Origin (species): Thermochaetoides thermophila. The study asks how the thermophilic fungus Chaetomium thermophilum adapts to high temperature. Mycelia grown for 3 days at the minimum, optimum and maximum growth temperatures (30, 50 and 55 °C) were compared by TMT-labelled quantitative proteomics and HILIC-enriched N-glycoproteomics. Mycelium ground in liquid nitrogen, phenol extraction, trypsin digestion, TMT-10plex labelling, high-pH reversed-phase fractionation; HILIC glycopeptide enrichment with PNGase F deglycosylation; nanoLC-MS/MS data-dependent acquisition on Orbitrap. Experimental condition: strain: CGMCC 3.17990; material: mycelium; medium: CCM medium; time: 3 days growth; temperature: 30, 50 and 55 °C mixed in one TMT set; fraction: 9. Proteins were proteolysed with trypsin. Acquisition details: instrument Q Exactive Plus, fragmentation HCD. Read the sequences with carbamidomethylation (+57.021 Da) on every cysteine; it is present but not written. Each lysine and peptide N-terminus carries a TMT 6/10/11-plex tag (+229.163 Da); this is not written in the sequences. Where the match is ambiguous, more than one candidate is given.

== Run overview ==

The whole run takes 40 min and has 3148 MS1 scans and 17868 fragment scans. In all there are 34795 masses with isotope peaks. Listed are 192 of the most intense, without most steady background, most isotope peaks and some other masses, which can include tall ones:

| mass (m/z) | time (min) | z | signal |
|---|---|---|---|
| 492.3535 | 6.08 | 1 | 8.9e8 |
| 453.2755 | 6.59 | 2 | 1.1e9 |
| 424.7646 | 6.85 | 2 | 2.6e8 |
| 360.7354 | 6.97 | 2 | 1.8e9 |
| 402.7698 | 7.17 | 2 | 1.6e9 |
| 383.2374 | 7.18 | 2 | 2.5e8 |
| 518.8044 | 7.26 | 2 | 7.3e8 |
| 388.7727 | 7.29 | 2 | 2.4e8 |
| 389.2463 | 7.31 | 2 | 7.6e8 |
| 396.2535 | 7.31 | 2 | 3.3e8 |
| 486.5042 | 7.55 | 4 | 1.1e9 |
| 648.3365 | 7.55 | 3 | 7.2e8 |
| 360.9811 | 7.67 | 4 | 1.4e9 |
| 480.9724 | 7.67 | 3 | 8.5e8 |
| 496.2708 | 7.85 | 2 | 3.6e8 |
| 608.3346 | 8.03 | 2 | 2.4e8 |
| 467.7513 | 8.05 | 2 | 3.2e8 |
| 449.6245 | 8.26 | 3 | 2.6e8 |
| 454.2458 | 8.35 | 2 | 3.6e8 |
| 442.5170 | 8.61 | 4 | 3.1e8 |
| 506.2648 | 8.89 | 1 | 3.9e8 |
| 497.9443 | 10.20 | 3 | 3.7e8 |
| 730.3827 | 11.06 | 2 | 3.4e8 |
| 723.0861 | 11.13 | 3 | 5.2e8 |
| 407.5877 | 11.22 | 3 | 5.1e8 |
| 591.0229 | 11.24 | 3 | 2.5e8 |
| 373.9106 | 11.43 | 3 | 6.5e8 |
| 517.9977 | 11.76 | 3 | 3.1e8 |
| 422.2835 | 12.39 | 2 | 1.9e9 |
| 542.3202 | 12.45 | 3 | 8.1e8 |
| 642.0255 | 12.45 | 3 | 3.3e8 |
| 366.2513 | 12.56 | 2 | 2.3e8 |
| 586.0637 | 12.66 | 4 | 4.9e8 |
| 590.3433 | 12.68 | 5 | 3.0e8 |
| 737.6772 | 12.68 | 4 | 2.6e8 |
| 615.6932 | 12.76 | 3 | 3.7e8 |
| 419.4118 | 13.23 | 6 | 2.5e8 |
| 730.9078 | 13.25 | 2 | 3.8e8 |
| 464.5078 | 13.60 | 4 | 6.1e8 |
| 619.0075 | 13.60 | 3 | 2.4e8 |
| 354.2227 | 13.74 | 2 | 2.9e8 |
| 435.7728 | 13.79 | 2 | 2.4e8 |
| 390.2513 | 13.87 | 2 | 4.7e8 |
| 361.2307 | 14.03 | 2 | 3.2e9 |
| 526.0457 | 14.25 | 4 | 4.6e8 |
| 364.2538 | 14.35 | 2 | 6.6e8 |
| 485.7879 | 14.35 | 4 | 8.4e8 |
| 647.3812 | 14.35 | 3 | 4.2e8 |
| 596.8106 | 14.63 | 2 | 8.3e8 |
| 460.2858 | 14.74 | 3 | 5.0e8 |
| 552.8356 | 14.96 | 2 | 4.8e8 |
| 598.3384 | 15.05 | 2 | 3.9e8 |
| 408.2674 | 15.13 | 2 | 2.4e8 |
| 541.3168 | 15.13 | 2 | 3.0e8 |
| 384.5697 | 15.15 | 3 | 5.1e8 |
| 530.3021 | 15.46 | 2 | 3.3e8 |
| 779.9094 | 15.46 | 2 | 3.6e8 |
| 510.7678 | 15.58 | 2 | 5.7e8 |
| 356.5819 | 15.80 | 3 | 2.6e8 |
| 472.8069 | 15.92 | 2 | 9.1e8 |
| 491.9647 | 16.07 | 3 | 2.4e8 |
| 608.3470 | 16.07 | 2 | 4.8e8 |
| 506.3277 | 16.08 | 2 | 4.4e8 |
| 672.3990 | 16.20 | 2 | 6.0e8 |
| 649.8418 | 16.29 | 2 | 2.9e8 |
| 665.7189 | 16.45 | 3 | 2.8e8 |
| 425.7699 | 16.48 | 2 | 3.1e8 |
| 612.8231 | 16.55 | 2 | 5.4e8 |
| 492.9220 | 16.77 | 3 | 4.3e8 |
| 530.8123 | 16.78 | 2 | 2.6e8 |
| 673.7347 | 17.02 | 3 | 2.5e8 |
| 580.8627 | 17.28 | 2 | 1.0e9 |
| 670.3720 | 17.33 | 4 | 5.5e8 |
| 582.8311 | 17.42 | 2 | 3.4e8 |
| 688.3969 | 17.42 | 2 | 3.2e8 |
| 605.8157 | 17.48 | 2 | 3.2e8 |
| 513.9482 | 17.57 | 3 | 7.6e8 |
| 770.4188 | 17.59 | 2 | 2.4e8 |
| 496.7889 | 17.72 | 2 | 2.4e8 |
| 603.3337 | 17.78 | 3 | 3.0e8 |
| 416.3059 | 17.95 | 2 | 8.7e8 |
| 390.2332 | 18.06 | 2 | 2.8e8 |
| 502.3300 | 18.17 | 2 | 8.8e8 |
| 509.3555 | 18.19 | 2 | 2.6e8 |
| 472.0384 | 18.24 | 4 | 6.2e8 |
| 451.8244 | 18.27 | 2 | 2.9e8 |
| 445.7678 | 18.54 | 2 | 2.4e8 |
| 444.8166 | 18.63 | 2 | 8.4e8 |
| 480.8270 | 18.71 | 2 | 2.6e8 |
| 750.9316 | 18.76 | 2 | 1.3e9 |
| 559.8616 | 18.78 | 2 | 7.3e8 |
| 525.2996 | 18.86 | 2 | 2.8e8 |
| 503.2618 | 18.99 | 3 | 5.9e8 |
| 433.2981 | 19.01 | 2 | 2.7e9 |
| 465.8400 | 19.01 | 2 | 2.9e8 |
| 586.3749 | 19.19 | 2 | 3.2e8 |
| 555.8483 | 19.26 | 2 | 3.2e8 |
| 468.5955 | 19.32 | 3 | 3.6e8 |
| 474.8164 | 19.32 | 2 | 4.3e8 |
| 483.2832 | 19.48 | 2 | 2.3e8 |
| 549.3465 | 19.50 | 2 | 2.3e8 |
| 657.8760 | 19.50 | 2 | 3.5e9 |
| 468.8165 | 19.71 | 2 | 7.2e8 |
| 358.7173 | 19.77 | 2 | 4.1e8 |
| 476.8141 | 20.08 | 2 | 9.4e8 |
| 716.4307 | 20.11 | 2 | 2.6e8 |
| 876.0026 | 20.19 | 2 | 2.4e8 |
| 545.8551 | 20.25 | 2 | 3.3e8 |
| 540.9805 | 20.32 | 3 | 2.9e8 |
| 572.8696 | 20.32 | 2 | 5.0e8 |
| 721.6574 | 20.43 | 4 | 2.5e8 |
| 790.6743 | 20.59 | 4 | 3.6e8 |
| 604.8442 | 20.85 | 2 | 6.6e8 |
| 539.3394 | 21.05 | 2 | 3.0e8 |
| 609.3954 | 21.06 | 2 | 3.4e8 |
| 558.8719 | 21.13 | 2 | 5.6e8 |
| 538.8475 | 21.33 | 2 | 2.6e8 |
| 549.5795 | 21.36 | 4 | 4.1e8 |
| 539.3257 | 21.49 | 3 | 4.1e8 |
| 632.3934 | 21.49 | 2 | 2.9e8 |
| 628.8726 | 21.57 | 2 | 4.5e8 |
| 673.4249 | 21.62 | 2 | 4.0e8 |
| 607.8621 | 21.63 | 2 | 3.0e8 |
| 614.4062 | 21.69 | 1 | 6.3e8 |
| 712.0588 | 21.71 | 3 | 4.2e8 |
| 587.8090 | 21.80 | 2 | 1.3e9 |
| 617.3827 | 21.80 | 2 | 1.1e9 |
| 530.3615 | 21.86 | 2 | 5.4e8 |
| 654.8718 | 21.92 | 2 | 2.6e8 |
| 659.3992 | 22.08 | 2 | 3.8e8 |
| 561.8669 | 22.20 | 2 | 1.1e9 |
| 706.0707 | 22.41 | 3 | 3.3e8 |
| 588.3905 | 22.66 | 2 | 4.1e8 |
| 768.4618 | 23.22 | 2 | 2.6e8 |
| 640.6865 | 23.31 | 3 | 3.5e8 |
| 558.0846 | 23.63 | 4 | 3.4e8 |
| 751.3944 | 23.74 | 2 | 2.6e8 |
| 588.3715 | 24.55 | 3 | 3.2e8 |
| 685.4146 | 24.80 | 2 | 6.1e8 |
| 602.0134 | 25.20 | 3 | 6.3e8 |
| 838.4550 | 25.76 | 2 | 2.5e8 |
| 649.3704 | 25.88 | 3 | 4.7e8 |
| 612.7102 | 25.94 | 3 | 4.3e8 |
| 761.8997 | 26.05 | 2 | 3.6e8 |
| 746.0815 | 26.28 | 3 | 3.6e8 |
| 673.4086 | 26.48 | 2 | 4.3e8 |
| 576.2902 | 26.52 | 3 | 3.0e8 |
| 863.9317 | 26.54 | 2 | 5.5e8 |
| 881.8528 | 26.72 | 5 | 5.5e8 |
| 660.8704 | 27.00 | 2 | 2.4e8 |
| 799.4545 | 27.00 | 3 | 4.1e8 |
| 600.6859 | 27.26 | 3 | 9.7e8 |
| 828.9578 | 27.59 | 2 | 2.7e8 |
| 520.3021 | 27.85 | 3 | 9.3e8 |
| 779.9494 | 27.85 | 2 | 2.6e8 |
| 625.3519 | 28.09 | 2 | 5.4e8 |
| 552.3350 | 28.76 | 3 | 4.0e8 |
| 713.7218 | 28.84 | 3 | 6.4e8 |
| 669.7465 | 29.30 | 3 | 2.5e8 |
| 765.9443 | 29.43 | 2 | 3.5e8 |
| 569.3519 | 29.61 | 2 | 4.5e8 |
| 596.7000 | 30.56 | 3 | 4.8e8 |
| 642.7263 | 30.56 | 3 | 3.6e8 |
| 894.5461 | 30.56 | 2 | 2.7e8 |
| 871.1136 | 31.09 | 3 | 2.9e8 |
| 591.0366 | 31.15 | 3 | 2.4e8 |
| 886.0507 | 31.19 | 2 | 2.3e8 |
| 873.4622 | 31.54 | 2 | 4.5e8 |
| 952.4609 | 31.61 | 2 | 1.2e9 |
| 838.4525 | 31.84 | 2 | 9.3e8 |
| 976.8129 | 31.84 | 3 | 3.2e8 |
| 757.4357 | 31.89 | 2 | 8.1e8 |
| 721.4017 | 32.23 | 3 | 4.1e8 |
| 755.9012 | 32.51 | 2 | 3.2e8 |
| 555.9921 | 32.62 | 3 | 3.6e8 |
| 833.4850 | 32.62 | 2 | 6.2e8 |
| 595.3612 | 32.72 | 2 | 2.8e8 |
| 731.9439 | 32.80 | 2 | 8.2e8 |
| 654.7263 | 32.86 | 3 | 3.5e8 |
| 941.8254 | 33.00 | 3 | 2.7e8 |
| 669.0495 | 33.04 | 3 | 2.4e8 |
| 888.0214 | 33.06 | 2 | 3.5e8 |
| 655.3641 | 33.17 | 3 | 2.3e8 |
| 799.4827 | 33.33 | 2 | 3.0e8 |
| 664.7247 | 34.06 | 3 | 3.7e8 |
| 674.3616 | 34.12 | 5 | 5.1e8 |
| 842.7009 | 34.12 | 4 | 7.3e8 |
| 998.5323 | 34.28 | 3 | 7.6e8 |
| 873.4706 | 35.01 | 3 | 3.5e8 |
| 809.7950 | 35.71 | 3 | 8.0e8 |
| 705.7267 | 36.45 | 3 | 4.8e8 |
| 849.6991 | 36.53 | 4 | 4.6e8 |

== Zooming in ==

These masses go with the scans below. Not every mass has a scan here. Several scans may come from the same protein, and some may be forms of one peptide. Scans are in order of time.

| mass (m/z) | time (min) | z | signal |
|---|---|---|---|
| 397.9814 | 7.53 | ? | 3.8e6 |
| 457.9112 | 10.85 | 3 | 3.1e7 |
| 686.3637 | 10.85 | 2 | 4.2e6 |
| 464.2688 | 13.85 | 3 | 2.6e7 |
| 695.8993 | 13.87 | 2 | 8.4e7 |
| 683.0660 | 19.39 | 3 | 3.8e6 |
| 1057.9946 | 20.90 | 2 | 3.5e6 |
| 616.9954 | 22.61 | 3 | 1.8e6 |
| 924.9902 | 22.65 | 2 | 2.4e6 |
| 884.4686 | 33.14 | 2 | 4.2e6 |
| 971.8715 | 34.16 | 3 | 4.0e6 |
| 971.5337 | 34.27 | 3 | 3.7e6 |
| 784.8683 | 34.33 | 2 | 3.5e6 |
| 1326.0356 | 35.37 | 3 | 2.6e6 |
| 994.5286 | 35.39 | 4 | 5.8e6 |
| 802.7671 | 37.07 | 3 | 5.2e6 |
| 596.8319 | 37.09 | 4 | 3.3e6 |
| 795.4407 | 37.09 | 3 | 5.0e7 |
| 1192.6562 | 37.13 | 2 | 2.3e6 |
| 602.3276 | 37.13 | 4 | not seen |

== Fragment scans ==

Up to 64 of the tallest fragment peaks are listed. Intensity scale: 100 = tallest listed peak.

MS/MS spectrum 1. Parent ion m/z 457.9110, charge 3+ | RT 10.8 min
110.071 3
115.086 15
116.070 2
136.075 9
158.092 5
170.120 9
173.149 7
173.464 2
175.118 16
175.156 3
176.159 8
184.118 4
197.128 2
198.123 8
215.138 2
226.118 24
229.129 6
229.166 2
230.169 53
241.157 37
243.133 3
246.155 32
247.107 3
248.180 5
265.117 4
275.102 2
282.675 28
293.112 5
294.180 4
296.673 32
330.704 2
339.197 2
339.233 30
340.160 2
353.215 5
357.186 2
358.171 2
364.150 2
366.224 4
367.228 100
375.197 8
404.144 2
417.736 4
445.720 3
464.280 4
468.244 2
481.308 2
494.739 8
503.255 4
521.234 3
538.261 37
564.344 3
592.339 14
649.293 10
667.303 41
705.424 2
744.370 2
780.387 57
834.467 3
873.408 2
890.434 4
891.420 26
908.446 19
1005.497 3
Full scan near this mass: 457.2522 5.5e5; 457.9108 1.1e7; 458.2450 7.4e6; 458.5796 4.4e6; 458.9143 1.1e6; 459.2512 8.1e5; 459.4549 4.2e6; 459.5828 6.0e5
Match: HPQLEYEAR
ID confidence: near certain
Protein: non-specific serine/threonine protein kinase (CTHT_0007940, G0RZX2, Chaetomium thermophilum)
Fragment annotation:
mz,ion
110.071,imm H
136.075,imm Y
158.092,y1-NH3
175.118,y1
184.118,b1 2+
198.123,internal-PQ-CO
215.138,internal-LE-CO
226.118,internal-PQ
229.129,y2-NH3
230.169,whole tag
243.133,internal-LE
246.155,y2
265.117,internal-EY-CO
275.102,internal-EY-H2O
293.112,internal-EY
296.673,b3 2+
339.233,a1
353.215,b4 2+
357.186,y3-H2O
358.171,y3-NH3
364.150,internal-YEA
367.228,b1
375.197,y3
417.736,b5 2+
445.720,y7-H2O 2+
464.280,b2
468.244,internal-PQLE
494.739,y8-NH3 2+
503.255,y8 2+
521.234,y4-NH3
538.261,y4
564.344,a3
592.339,b3
649.293,y5-H2O
667.303,y5
705.424,b4
780.387,y6
834.467,b5
890.434,y7-H2O
891.420,y7-NH3
908.446,y7
1005.497,y8

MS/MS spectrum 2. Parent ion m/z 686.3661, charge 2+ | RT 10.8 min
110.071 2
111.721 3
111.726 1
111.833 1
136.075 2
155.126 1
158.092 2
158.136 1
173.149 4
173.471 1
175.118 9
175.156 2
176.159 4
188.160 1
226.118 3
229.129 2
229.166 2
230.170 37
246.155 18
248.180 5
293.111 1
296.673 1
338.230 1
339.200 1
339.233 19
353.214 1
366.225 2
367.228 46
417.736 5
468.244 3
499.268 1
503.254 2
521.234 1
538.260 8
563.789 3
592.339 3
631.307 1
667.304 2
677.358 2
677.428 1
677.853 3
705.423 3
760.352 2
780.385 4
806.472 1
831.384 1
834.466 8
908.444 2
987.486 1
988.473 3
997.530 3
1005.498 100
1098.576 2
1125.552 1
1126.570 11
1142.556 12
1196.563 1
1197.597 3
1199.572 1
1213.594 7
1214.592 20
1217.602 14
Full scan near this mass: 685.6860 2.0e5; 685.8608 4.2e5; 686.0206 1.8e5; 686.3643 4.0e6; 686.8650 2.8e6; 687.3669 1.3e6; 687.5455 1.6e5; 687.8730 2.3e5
Same neutral mass as scan 1, in a different charge state and at about the same time. Shared peaks include that scan's y1, y2, y4, y5, y6, y7, y8 and y8 2+.
Match: HPQLEYEAR
ID confidence: near certain
Protein: non-specific serine/threonine protein kinase (CTHT_0007940, G0RZX2, Chaetomium thermophilum)
Fragment annotation:
mz,ion
110.071,imm H
136.075,imm Y
158.092,y1-NH3
175.118,y1
226.118,internal-PQ
229.129,y2-NH3
230.170,whole tag
246.155,y2
293.111,internal-EY
339.200,internal-PQL
339.233,a1
353.214,b4 2+
367.228,b1
417.736,b5 2+
468.244,internal-PQLE
499.268,b6 2+
503.254,y8 2+
521.234,y4-NH3
538.260,y4
563.789,b7 2+
592.339,b3
631.307,internal-PQLEY
667.304,y5
677.358,precursor-H2O 2+
677.428,a4
677.853,precursor-NH3 2+
705.423,b4
760.352,internal-PQLEYE
780.385,y6
806.472,a5
834.466,b5
908.444,y7
987.486,y8-H2O
988.473,y8-NH3
997.530,b6
1005.498,y8
1098.576,a7
1126.570,b7
1197.597,b8

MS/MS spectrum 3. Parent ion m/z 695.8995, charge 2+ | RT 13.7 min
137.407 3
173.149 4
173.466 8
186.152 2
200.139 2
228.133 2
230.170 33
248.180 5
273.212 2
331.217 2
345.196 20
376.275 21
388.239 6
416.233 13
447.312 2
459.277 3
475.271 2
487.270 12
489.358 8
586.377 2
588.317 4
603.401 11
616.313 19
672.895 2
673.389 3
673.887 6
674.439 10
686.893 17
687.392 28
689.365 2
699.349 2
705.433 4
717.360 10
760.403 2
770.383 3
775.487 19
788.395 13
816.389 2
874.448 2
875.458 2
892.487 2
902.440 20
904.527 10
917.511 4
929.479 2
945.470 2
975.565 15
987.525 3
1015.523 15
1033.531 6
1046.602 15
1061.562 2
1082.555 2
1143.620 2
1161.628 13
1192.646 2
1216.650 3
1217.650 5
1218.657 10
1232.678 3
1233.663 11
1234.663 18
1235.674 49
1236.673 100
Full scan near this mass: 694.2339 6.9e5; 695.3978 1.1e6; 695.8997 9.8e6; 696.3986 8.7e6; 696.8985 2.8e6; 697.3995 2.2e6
Match: DAAETANLK
ID confidence: near certain
Protein: Indoleamine 2,3-dioxygenase-like protein (CTHT_0051700, G0SDG5, Chaetomium thermophilum)
Fragment annotation:
mz,ion
200.139,internal-NL-CO
228.133,internal-NL
230.170,whole tag
345.196,b1
376.275,y1
388.239,a2
416.233,b2
459.277,a3
487.270,b3
489.358,y2
586.377,y3-NH3
588.317,a4
603.401,y3
616.313,b4
674.439,y4
686.893,precursor-H2O 2+
687.392,precursor-NH3 2+
689.365,a5
699.349,b5-H2O
717.360,b5
760.403,a6
770.383,b6-H2O
775.487,y5
788.395,b6
874.448,a7
875.458,a7 M+1
902.440,b7
904.527,y6
975.565,y7
987.525,a8
1015.523,b8
1046.602,y8

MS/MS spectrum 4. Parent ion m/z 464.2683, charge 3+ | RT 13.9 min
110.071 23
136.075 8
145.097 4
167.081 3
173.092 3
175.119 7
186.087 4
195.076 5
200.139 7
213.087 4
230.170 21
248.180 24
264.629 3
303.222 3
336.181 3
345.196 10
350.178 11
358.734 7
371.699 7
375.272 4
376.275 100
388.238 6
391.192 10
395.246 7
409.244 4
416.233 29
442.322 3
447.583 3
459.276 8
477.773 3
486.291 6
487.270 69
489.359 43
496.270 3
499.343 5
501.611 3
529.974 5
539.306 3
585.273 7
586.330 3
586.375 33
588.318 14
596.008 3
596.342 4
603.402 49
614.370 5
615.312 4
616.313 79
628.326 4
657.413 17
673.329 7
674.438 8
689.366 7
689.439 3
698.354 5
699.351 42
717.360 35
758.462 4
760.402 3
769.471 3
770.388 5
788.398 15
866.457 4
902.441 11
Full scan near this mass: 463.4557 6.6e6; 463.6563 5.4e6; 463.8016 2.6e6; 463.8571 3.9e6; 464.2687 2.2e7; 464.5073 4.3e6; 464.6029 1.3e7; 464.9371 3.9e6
The same neutral mass as scan 3, at another charge and at about the same time. The peaks in common include that scan's b4, b5, b6, b7, y1, y2, y3 and y4.
Match: DAAETANLK
ID confidence: near certain
Protein: Indoleamine 2,3-dioxygenase-like protein (CTHT_0051700, G0SDG5, Chaetomium thermophilum)
Fragment annotation:
mz,ion
145.097,internal-TA-CO
173.092,internal-TA
186.087,internal-AN
230.170,whole tag
345.196,b1
376.275,y1
388.238,a2
416.233,b2
459.276,a3
487.270,b3
489.359,y2
586.375,y3-NH3
588.318,a4
603.402,y3
616.313,b4
657.413,y4-NH3
674.438,y4
689.366,a5
699.351,b5-H2O
717.360,b5
758.462,y5-NH3
760.402,a6
770.388,b6-H2O
788.398,b6
902.441,b7

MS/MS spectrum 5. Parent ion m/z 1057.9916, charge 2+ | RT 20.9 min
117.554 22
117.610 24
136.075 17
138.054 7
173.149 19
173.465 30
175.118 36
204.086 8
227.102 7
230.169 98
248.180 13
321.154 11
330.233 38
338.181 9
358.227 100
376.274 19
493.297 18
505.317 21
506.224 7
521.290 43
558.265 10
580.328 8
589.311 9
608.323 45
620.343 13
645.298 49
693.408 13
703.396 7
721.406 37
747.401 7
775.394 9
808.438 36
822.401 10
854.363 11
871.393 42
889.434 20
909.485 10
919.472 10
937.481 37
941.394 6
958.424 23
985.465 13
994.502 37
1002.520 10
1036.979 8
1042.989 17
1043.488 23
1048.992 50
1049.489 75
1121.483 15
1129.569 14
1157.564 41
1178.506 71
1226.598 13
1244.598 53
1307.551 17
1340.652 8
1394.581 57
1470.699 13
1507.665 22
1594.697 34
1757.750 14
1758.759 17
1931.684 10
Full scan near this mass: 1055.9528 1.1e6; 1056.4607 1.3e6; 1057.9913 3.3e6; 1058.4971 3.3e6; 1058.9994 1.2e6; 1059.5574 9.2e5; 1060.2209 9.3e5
Match: QYSLSEGYSPESGYYR
ID confidence: near certain
Protein: nitric oxide dioxygenase (CTHT_0019520, G0S336, Chaetomium thermophilum)
Fragment annotation:
mz,ion
136.075,imm Y
175.118,y1
227.102,internal-PE
230.169,whole tag
321.154,y2-NH3
330.233,a1
338.181,y2
358.227,b1
493.297,a2
521.290,b2
558.265,y4
580.328,a3
608.323,b3
645.298,y5
693.408,a4
703.396,b4-H2O
721.406,b4
808.438,b5
854.363,y7-NH3
871.393,y7
909.485,a6
919.472,b6-H2O
937.481,b6
941.394,y8-NH3
958.424,y8
994.502,b7
1048.992,precursor-H2O 2+
1049.489,precursor-NH3 2+
1121.483,y9
1129.569,a8
1157.564,b8
1178.506,y10
1244.598,b9
1307.551,y11
1394.581,y12
1470.699,b11
1507.665,y13
1594.697,y14
1757.750,y15
1758.759,y15 M+1

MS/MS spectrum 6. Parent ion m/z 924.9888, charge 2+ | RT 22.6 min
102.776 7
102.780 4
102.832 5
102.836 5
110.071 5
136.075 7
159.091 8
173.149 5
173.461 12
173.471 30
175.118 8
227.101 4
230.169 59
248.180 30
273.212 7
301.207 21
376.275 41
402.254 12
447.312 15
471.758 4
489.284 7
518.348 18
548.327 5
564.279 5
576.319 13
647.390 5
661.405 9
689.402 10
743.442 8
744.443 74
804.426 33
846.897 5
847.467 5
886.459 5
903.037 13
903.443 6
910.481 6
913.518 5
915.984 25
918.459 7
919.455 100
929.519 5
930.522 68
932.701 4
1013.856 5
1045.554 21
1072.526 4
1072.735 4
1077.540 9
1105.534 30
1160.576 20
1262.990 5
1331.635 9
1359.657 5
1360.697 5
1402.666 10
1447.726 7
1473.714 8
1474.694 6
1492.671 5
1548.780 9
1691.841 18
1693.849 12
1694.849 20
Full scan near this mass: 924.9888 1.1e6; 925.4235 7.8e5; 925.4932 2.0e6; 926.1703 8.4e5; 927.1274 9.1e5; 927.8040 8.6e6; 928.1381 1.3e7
Match: ATSSIDDWPEAAK
ID confidence: near certain
Protein: Phosphodiesterase (CTHT_0026430, G0S6J4, Chaetomium thermophilum)
Fragment annotation:
mz,ion
159.091,imm W
227.101,internal-PE
230.169,whole tag
273.212,a1
301.207,b1
376.275,y1
402.254,b2
447.312,y2
489.284,b3
518.348,y3
548.327,a4
576.319,b4
647.390,y4
661.405,a5
689.402,b5
744.443,y5
804.426,b6
915.984,precursor-H2O 2+
919.455,b7
930.522,y6
1045.554,y7
1077.540,a8
1105.534,b8
1160.576,y8
1331.635,b10
1360.697,y10
1402.666,b11
1447.726,y11
1473.714,b12
1548.780,y12

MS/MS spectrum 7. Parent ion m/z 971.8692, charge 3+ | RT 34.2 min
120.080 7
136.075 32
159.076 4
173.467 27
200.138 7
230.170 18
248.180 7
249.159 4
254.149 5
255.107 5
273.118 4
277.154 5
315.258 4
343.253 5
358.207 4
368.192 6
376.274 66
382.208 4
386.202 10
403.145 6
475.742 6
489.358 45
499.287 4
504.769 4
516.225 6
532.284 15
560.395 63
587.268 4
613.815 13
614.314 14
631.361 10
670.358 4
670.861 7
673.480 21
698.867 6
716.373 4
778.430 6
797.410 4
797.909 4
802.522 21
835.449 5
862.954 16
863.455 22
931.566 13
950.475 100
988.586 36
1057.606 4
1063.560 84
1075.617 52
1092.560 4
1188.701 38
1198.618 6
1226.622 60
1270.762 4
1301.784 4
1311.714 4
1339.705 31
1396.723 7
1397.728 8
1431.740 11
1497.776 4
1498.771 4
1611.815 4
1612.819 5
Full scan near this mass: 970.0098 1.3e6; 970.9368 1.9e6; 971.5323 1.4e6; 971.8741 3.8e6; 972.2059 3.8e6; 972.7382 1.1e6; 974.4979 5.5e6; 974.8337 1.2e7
Match: IGSGSFGDIYLGTNIISGEEIAIK as its M+1 isotope
ID confidence: near certain
Protein: non-specific serine/threonine protein kinase (CTHT_0007940, G0RZX2, Chaetomium thermophilum)
Fragment annotation:
mz,ion
120.080,imm F
136.075,imm Y
159.076,internal-GT
230.170,whole tag
249.159,internal-IY-CO
255.107,internal-GTN-H2O
273.118,internal-GTN
277.154,internal-IY
315.258,a1
343.253,b1
376.274,y1
386.202,internal-LGTN
403.145,internal-SGEE
489.358,y2
560.395,y3
631.361,b5
673.480,y4
778.430,b6
802.522,y5
835.449,b7
931.566,y6
950.475,b8
988.586,y7
1057.606,y8-H2O
1063.560,b9
1075.617,y8
1188.701,y9
1226.622,b10
1301.784,y10
1311.714,a11
1339.705,b11
1396.723,b12
1397.728,b12 M+1
1497.776,b13
1498.771,b13 M+1
1611.815,b14
1612.819,b14 M+1

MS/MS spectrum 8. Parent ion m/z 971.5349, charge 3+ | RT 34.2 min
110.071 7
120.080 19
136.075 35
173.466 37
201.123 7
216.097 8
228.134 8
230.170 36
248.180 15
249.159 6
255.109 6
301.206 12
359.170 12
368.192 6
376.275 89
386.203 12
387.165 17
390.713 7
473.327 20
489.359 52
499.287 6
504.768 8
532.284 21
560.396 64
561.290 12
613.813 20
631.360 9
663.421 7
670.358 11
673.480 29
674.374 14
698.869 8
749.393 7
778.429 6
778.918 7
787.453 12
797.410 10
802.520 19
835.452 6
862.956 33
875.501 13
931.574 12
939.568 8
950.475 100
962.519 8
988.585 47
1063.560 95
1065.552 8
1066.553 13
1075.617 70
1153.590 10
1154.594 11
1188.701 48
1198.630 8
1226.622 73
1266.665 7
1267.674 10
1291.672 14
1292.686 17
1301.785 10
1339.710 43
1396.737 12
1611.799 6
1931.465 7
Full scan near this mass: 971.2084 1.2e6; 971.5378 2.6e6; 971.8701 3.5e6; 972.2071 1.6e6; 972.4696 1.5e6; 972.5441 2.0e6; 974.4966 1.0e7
Match: IGSGSFGDIYLGTNIISGEEIAIK
ID confidence: near certain
Protein: non-specific serine/threonine protein kinase (CTHT_0007940, G0RZX2, Chaetomium thermophilum)
Fragment annotation:
mz,ion
120.080,imm F
136.075,imm Y
201.123,internal-IS
216.097,internal-TN
228.134,internal-NI
230.170,whole tag
376.275,y1
386.203,internal-LGTN
489.359,y2
560.396,y3
631.360,b5
673.480,y4
778.429,b6
787.453,y13 2+
802.520,y5
835.452,b7
950.475,b8
988.585,y7
1063.560,b9
1075.617,y8
1188.701,y9
1198.630,a10
1226.622,b10
1301.785,y10
1339.710,b11
1396.737,b12

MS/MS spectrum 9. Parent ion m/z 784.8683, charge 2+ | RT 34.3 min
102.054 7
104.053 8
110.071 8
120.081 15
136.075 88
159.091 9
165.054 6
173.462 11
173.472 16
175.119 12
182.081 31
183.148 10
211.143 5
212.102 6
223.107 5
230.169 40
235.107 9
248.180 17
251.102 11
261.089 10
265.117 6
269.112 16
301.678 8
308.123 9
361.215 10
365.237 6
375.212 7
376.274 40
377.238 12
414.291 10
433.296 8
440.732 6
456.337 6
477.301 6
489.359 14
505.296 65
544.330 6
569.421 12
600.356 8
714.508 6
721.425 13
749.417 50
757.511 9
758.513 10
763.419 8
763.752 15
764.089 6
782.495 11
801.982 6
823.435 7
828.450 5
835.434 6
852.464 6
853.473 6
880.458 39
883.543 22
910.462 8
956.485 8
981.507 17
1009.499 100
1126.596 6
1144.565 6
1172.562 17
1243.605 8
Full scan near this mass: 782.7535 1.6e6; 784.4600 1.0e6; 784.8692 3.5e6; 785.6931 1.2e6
Match: FQPFMEYAGSY
ID confidence: near certain
Protein: Indoleamine 2,3-dioxygenase-like protein (CTHT_0051700, G0SDG5, Chaetomium thermophilum)
Fragment annotation:
mz,ion
102.054,imm E
104.053,imm M
120.081,imm F
136.075,imm Y
182.081,y1
230.169,whole tag
235.107,internal-YA
251.102,y2-H2O
261.089,internal-ME
269.112,y2
308.123,y3-H2O
377.238,b1
477.301,a2
505.296,b2
721.425,a4
749.417,b4
852.464,a5
853.473,a5 M+1
880.458,b5
981.507,a6
1009.499,b6
1144.565,a7
1172.562,b7
1243.605,b8

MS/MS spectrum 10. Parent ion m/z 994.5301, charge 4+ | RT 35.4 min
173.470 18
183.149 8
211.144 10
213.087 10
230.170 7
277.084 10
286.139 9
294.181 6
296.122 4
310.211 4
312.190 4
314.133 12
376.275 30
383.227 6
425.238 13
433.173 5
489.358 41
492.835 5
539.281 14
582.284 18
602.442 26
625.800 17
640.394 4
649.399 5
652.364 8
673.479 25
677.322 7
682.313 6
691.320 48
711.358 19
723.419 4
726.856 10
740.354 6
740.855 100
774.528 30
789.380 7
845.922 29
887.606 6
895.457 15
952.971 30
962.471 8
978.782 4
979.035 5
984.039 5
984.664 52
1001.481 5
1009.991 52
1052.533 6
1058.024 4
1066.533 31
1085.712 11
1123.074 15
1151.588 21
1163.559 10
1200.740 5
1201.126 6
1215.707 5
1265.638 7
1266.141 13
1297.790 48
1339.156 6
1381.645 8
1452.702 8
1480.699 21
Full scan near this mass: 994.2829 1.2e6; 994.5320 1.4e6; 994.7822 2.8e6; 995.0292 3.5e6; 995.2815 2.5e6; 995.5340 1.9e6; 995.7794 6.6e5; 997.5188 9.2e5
Match: FRGESGANDSMVPLVDNLLGVEM(ox)PDTPLTAILK as its M+1 isotope
ID confidence: near certain
Protein: Indoleamine 2,3-dioxygenase-like protein (CTHT_0051700, G0SDG5, Chaetomium thermophilum)
Fragment annotation:
mz,ion
183.149,internal-PL-CO
211.144,internal-PL
213.087,internal-PD
230.170,whole tag
277.084,internal-EM(ox)
286.139,internal-GVE
294.181,internal-TPL-H2O
296.122,internal-PDT-H2O
310.211,internal-VPL
312.190,internal-TPL
314.133,internal-PDT
376.275,y1
383.227,internal-PLTA
425.238,internal-PLVD
433.173,internal-DSMV
489.358,y2
492.835,y7 2+
539.281,internal-PLVDN
582.284,b9 2+
602.442,y3
625.800,b10 2+
640.394,y10-H2O 2+
649.399,y10 2+
652.364,internal-PLVDNL
673.479,y4
682.313,b11-H2O 2+
691.320,b11 2+
740.855,b12 2+
774.528,y5
789.380,b13 2+
845.922,b14 2+
887.606,y6
895.457,b15 2+
952.971,b16 2+
984.664,y7
1001.481,b17-NH3 2+
1009.991,b17 2+
1058.024,b18-NH3 2+
1066.533,b18 2+
1085.712,y8
1123.074,b19 2+
1151.588,b20 2+
1163.559,b9
1200.740,y9
1201.126,b21 2+
1265.638,b22 2+
1266.141,b22 2+ M+1
1297.790,y10
1339.156,b23 2+
1381.645,b11
1452.702,a12
1480.699,b12

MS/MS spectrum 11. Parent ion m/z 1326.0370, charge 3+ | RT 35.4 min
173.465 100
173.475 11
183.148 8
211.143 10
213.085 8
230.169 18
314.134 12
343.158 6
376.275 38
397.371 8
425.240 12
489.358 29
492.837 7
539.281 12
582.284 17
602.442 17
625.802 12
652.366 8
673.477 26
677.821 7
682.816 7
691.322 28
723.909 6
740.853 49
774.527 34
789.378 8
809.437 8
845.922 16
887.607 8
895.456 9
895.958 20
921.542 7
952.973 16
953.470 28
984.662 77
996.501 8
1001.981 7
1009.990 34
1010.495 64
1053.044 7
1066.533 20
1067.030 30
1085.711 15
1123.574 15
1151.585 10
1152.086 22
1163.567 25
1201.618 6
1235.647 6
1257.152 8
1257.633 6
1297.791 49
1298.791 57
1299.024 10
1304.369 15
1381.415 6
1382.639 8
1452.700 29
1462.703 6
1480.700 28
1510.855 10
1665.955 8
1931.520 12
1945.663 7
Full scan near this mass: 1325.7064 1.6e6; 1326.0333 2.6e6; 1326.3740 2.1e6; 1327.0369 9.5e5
Match: FRGESGANDSMVPLVDNLLGVEM(ox)PDTPLTAILK as its M+2 isotope
ID confidence: likely
Also possible: FRGESGANDSMVPLVDN(deam)LLGVEM(ox)PDTPLTAILK as its M+1 isotope, long shot
Protein: Indoleamine 2,3-dioxygenase-like protein (CTHT_0051700, G0SDG5, Chaetomium thermophilum)
Fragment annotation, assuming the first:
mz,ion
183.148,internal-PL-CO
211.143,internal-PL
213.085,internal-PD
230.169,whole tag
314.134,internal-PDT
343.158,internal-DNL
376.275,y1
425.240,internal-PLVD
489.358,y2
492.837,y7 2+
539.281,internal-PLVDN
582.284,b9 2+
602.442,y3
625.802,b10 2+
652.366,internal-PLVDNL
673.477,y4
691.322,b11 2+
740.853,b12 2+
774.527,y5
789.378,b13 2+
845.922,b14 2+
887.607,y6
895.456,b15 2+
895.958,b15 2+ M+1
952.973,b16 2+
953.470,b16 2+ M+1
984.662,y7
1009.990,b17 2+
1010.495,b17 2+ M+1
1066.533,b18 2+
1067.030,b18 2+ M+1
1085.711,y8
1151.585,b20 2+
1152.086,b20 2+ M+1
1163.567,b9
1297.791,y10
1298.791,y10 M+1
1452.700,a12
1462.703,b12-H2O
1480.700,b12
1665.955,y14-CH4SO

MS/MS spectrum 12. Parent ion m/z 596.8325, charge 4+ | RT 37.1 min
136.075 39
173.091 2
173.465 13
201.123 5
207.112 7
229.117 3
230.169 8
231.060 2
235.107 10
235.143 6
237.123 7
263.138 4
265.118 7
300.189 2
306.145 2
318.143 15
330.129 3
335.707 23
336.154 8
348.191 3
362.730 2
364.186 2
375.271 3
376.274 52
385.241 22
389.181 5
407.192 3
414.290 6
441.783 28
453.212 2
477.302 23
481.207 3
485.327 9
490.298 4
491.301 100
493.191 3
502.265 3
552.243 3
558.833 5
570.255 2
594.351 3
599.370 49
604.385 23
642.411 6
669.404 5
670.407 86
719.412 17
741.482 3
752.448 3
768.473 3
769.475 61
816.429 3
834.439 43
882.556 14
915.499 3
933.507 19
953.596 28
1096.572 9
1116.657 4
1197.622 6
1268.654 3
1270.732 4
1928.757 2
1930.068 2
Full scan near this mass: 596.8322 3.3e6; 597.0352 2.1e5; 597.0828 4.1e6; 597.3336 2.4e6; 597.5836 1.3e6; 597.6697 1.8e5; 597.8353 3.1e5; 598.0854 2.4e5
Match: ALANAVLAYATYVDDLDK
ID confidence: near certain
Protein: nitric oxide dioxygenase (CTHT_0019520, G0S336, Chaetomium thermophilum)
Fragment annotation:
mz,ion
136.075,imm Y
173.091,internal-AT
201.123,internal-DL-CO
207.112,internal-AY-CO
229.117,internal-DL
230.169,whole tag
231.060,internal-DD
235.107,internal-AY
235.143,internal-YV-CO
237.123,internal-TY-CO
263.138,internal-YV
265.118,internal-TY
306.145,internal-AYA
318.143,internal-YAT-H2O
330.129,internal-VDD
336.154,internal-YAT
348.191,internal-LAY
364.186,internal-TYV
376.274,y1
407.192,internal-AYAT
414.290,b2
485.327,b3
491.301,y2
493.191,internal-YVDD
599.370,b4
604.385,y3
642.411,a5
670.407,b5
719.412,y4
741.482,a6
752.448,b6-NH3
769.475,b6
816.429,y5-H2O
834.439,y5
882.556,b7
915.499,y6-H2O
933.507,y6
953.596,b8
1096.572,y7
1116.657,b9
1197.622,y8
1268.654,y9
1270.732,b11-H2O

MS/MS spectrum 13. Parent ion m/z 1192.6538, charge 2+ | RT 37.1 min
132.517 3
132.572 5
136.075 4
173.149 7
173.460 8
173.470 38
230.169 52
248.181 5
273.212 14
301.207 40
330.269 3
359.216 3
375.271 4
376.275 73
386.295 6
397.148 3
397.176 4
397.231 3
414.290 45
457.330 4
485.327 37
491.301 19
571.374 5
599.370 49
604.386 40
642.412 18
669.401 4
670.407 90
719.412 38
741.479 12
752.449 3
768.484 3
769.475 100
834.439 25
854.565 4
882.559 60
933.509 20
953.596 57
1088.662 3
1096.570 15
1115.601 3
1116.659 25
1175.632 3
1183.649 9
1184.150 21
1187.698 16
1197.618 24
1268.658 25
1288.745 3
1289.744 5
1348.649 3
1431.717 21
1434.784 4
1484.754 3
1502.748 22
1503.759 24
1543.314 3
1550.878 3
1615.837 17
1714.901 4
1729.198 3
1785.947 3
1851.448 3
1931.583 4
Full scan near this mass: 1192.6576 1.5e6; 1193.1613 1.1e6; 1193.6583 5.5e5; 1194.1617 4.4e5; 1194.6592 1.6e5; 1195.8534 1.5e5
Same neutral mass as scan 12, at another charge and at about the same time. The peaks in common include that scan's y2, y3, y4, y5, y6, y7, y8 and y9.
Match: ALANAVLAYATYVDDLDK
ID confidence: near certain
Protein: nitric oxide dioxygenase (CTHT_0019520, G0S336, Chaetomium thermophilum)
Fragment annotation:
mz,ion
136.075,imm Y
230.169,whole tag
273.212,a1
301.207,b1
376.275,y1
386.295,a2
414.290,b2
457.330,a3
485.327,b3
491.301,y2
571.374,a4
599.370,b4
604.386,y3
642.412,a5
670.407,b5
719.412,y4
741.479,a6
752.449,b6-NH3
769.475,b6
834.439,y5
854.565,a7
882.559,b7
933.509,y6
953.596,b8
1088.662,a9
1096.570,y7
1116.659,b9
1183.649,precursor-H2O 2+
1184.150,precursor-NH3 2+
1187.698,b10
1197.618,y8
1268.658,y9
1288.745,b11
1431.717,y10
1434.784,b12-NH3
1484.754,y11-H2O
1502.748,y11
1503.759,y11 M+1
1550.878,b13
1615.837,y12
1714.901,y13
1785.947,y14

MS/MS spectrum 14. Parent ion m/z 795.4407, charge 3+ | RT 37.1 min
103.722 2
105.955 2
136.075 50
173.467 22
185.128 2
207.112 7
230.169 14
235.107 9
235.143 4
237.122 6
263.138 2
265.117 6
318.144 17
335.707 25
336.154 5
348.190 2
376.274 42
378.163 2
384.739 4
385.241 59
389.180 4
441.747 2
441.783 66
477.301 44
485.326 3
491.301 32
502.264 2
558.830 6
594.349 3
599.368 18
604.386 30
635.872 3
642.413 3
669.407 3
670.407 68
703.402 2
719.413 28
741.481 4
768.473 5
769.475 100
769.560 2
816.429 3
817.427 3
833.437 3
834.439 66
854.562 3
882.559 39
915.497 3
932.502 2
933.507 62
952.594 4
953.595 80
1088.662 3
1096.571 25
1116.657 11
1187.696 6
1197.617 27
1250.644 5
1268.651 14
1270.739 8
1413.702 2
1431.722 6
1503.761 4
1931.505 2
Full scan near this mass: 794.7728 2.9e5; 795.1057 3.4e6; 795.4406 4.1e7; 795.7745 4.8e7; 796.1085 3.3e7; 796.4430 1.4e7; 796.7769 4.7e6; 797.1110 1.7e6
Same neutral mass as scan 12, at another charge and at about the same time. Recurring here: scan 12's y2, y3, y4, y5, y6, y7, y8 and y9.
Match: ALANAVLAYATYVDDLDK
ID confidence: near certain
Protein: nitric oxide dioxygenase (CTHT_0019520, G0S336, Chaetomium thermophilum)
Fragment annotation:
mz,ion
136.075,imm Y
185.128,internal-LA
207.112,internal-AY-CO
230.169,whole tag
235.107,internal-AY
235.143,internal-YV-CO
237.122,internal-TY-CO
263.138,internal-YV
265.117,internal-TY
318.144,internal-YAT-H2O
336.154,internal-YAT
348.190,internal-LAY
376.274,y1
378.163,internal-YVD
485.326,b3
491.301,y2
599.368,b4
604.386,y3
642.413,a5
670.407,b5
719.413,y4
741.481,a6
769.475,b6
816.429,y5-H2O
817.427,y5-H2O M+1
834.439,y5
854.562,a7
882.559,b7
915.497,y6-H2O
933.507,y6
953.595,b8
1088.662,a9
1096.571,y7
1116.657,b9
1187.696,b10
1197.617,y8
1250.644,y9-H2O
1268.651,y9
1270.739,b11-H2O
1413.702,y10-H2O
1431.722,y10

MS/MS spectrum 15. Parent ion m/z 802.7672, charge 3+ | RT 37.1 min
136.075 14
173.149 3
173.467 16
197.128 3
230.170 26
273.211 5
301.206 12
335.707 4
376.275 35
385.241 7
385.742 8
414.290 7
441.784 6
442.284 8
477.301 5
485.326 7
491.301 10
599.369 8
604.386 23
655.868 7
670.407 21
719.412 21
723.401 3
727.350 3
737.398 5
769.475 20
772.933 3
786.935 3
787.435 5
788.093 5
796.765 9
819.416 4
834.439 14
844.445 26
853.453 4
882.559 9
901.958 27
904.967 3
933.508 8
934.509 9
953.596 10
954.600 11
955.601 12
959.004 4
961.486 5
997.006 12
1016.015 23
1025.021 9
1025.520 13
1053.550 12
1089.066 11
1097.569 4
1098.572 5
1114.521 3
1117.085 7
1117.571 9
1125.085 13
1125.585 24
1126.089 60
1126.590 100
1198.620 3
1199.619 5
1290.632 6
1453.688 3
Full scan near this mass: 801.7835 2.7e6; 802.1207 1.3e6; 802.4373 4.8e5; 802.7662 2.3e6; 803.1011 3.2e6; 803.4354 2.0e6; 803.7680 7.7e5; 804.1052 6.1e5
Match: unknown

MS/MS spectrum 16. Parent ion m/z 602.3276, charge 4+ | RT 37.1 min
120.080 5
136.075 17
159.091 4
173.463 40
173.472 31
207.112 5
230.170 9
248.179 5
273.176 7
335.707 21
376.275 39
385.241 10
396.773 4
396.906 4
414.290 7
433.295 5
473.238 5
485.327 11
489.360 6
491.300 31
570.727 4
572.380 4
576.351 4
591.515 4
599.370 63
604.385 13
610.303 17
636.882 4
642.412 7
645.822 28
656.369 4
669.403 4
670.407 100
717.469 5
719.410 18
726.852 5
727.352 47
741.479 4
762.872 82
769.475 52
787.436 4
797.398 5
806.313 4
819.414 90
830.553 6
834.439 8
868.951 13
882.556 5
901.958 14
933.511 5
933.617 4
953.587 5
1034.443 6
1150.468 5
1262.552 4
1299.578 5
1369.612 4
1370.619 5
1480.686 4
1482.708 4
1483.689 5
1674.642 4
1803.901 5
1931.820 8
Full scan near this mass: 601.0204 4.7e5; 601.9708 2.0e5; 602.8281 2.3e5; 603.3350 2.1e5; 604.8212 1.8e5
Match: not identified

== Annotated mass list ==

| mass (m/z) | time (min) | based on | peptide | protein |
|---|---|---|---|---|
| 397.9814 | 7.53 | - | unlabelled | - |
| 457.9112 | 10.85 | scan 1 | HPQLEYEAR | non-specific serine/threonine protein kinase (G0RZX2) |
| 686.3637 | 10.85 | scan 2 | HPQLEYEAR | non-specific serine/threonine protein kinase (G0RZX2) |
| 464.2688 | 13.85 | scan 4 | DAAETANLK | Indoleamine 2,3-dioxygenase-like protein (G0SDG5) |
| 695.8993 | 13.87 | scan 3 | DAAETANLK | Indoleamine 2,3-dioxygenase-like protein (G0SDG5) |
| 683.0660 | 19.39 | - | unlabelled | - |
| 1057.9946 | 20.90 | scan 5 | QYSLSEGYSPESGYYR | nitric oxide dioxygenase (G0S336) |
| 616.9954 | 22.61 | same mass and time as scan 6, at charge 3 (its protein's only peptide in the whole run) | ATSSIDDWPEAAK | Phosphodiesterase (G0S6J4) (rests on one peptide) |
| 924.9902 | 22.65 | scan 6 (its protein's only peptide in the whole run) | ATSSIDDWPEAAK | Phosphodiesterase (G0S6J4) (rests on one peptide) |
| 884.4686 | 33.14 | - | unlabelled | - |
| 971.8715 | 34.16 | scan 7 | IGSGSFGDIYLGTNIISGEEIAIK as its M+1 isotope | non-specific serine/threonine protein kinase (G0RZX2) |
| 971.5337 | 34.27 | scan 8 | IGSGSFGDIYLGTNIISGEEIAIK | non-specific serine/threonine protein kinase (G0RZX2) |
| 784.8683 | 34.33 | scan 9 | FQPFMEYAGSY | Indoleamine 2,3-dioxygenase-like protein (G0SDG5) |
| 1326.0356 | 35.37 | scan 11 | FRGESGANDSMVPLVDNLLGVEM(ox)PDTPLTAILK as its M+2 isotope (uncertain) | Indoleamine 2,3-dioxygenase-like protein (G0SDG5) |
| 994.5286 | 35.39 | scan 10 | FRGESGANDSMVPLVDNLLGVEM(ox)PDTPLTAILK as its M+1 isotope | Indoleamine 2,3-dioxygenase-like protein (G0SDG5) |
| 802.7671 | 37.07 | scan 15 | unlabelled | - |
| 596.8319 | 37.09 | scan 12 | ALANAVLAYATYVDDLDK | nitric oxide dioxygenase (G0S336) |
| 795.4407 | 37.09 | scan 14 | ALANAVLAYATYVDDLDK | nitric oxide dioxygenase (G0S336) |
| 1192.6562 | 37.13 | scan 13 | ALANAVLAYATYVDDLDK | nitric oxide dioxygenase (G0S336) |
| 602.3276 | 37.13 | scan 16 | unlabelled | - |

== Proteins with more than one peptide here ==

- Scans 1, 2, 7 and 8: 2 peptides of non-specific serine/threonine protein kinase (CTHT_0007940, G0RZX2, Chaetomium thermophilum). These scans cover residues 26-49 and 57-65 of its 389 residues.
- Scans 3, 4, 9, 10 and 11: 3 peptides of Indoleamine 2,3-dioxygenase-like protein (CTHT_0051700, G0SDG5, Chaetomium thermophilum). These scans cover residues 151-161, 300-332 and 351-359 of its 477 residues.
- Scans 5, 12, 13 and 14: 2 peptides of nitric oxide dioxygenase (CTHT_0019520, G0S336, Chaetomium thermophilum). These scans cover residues 59-76 and 209-224 of its 421 residues.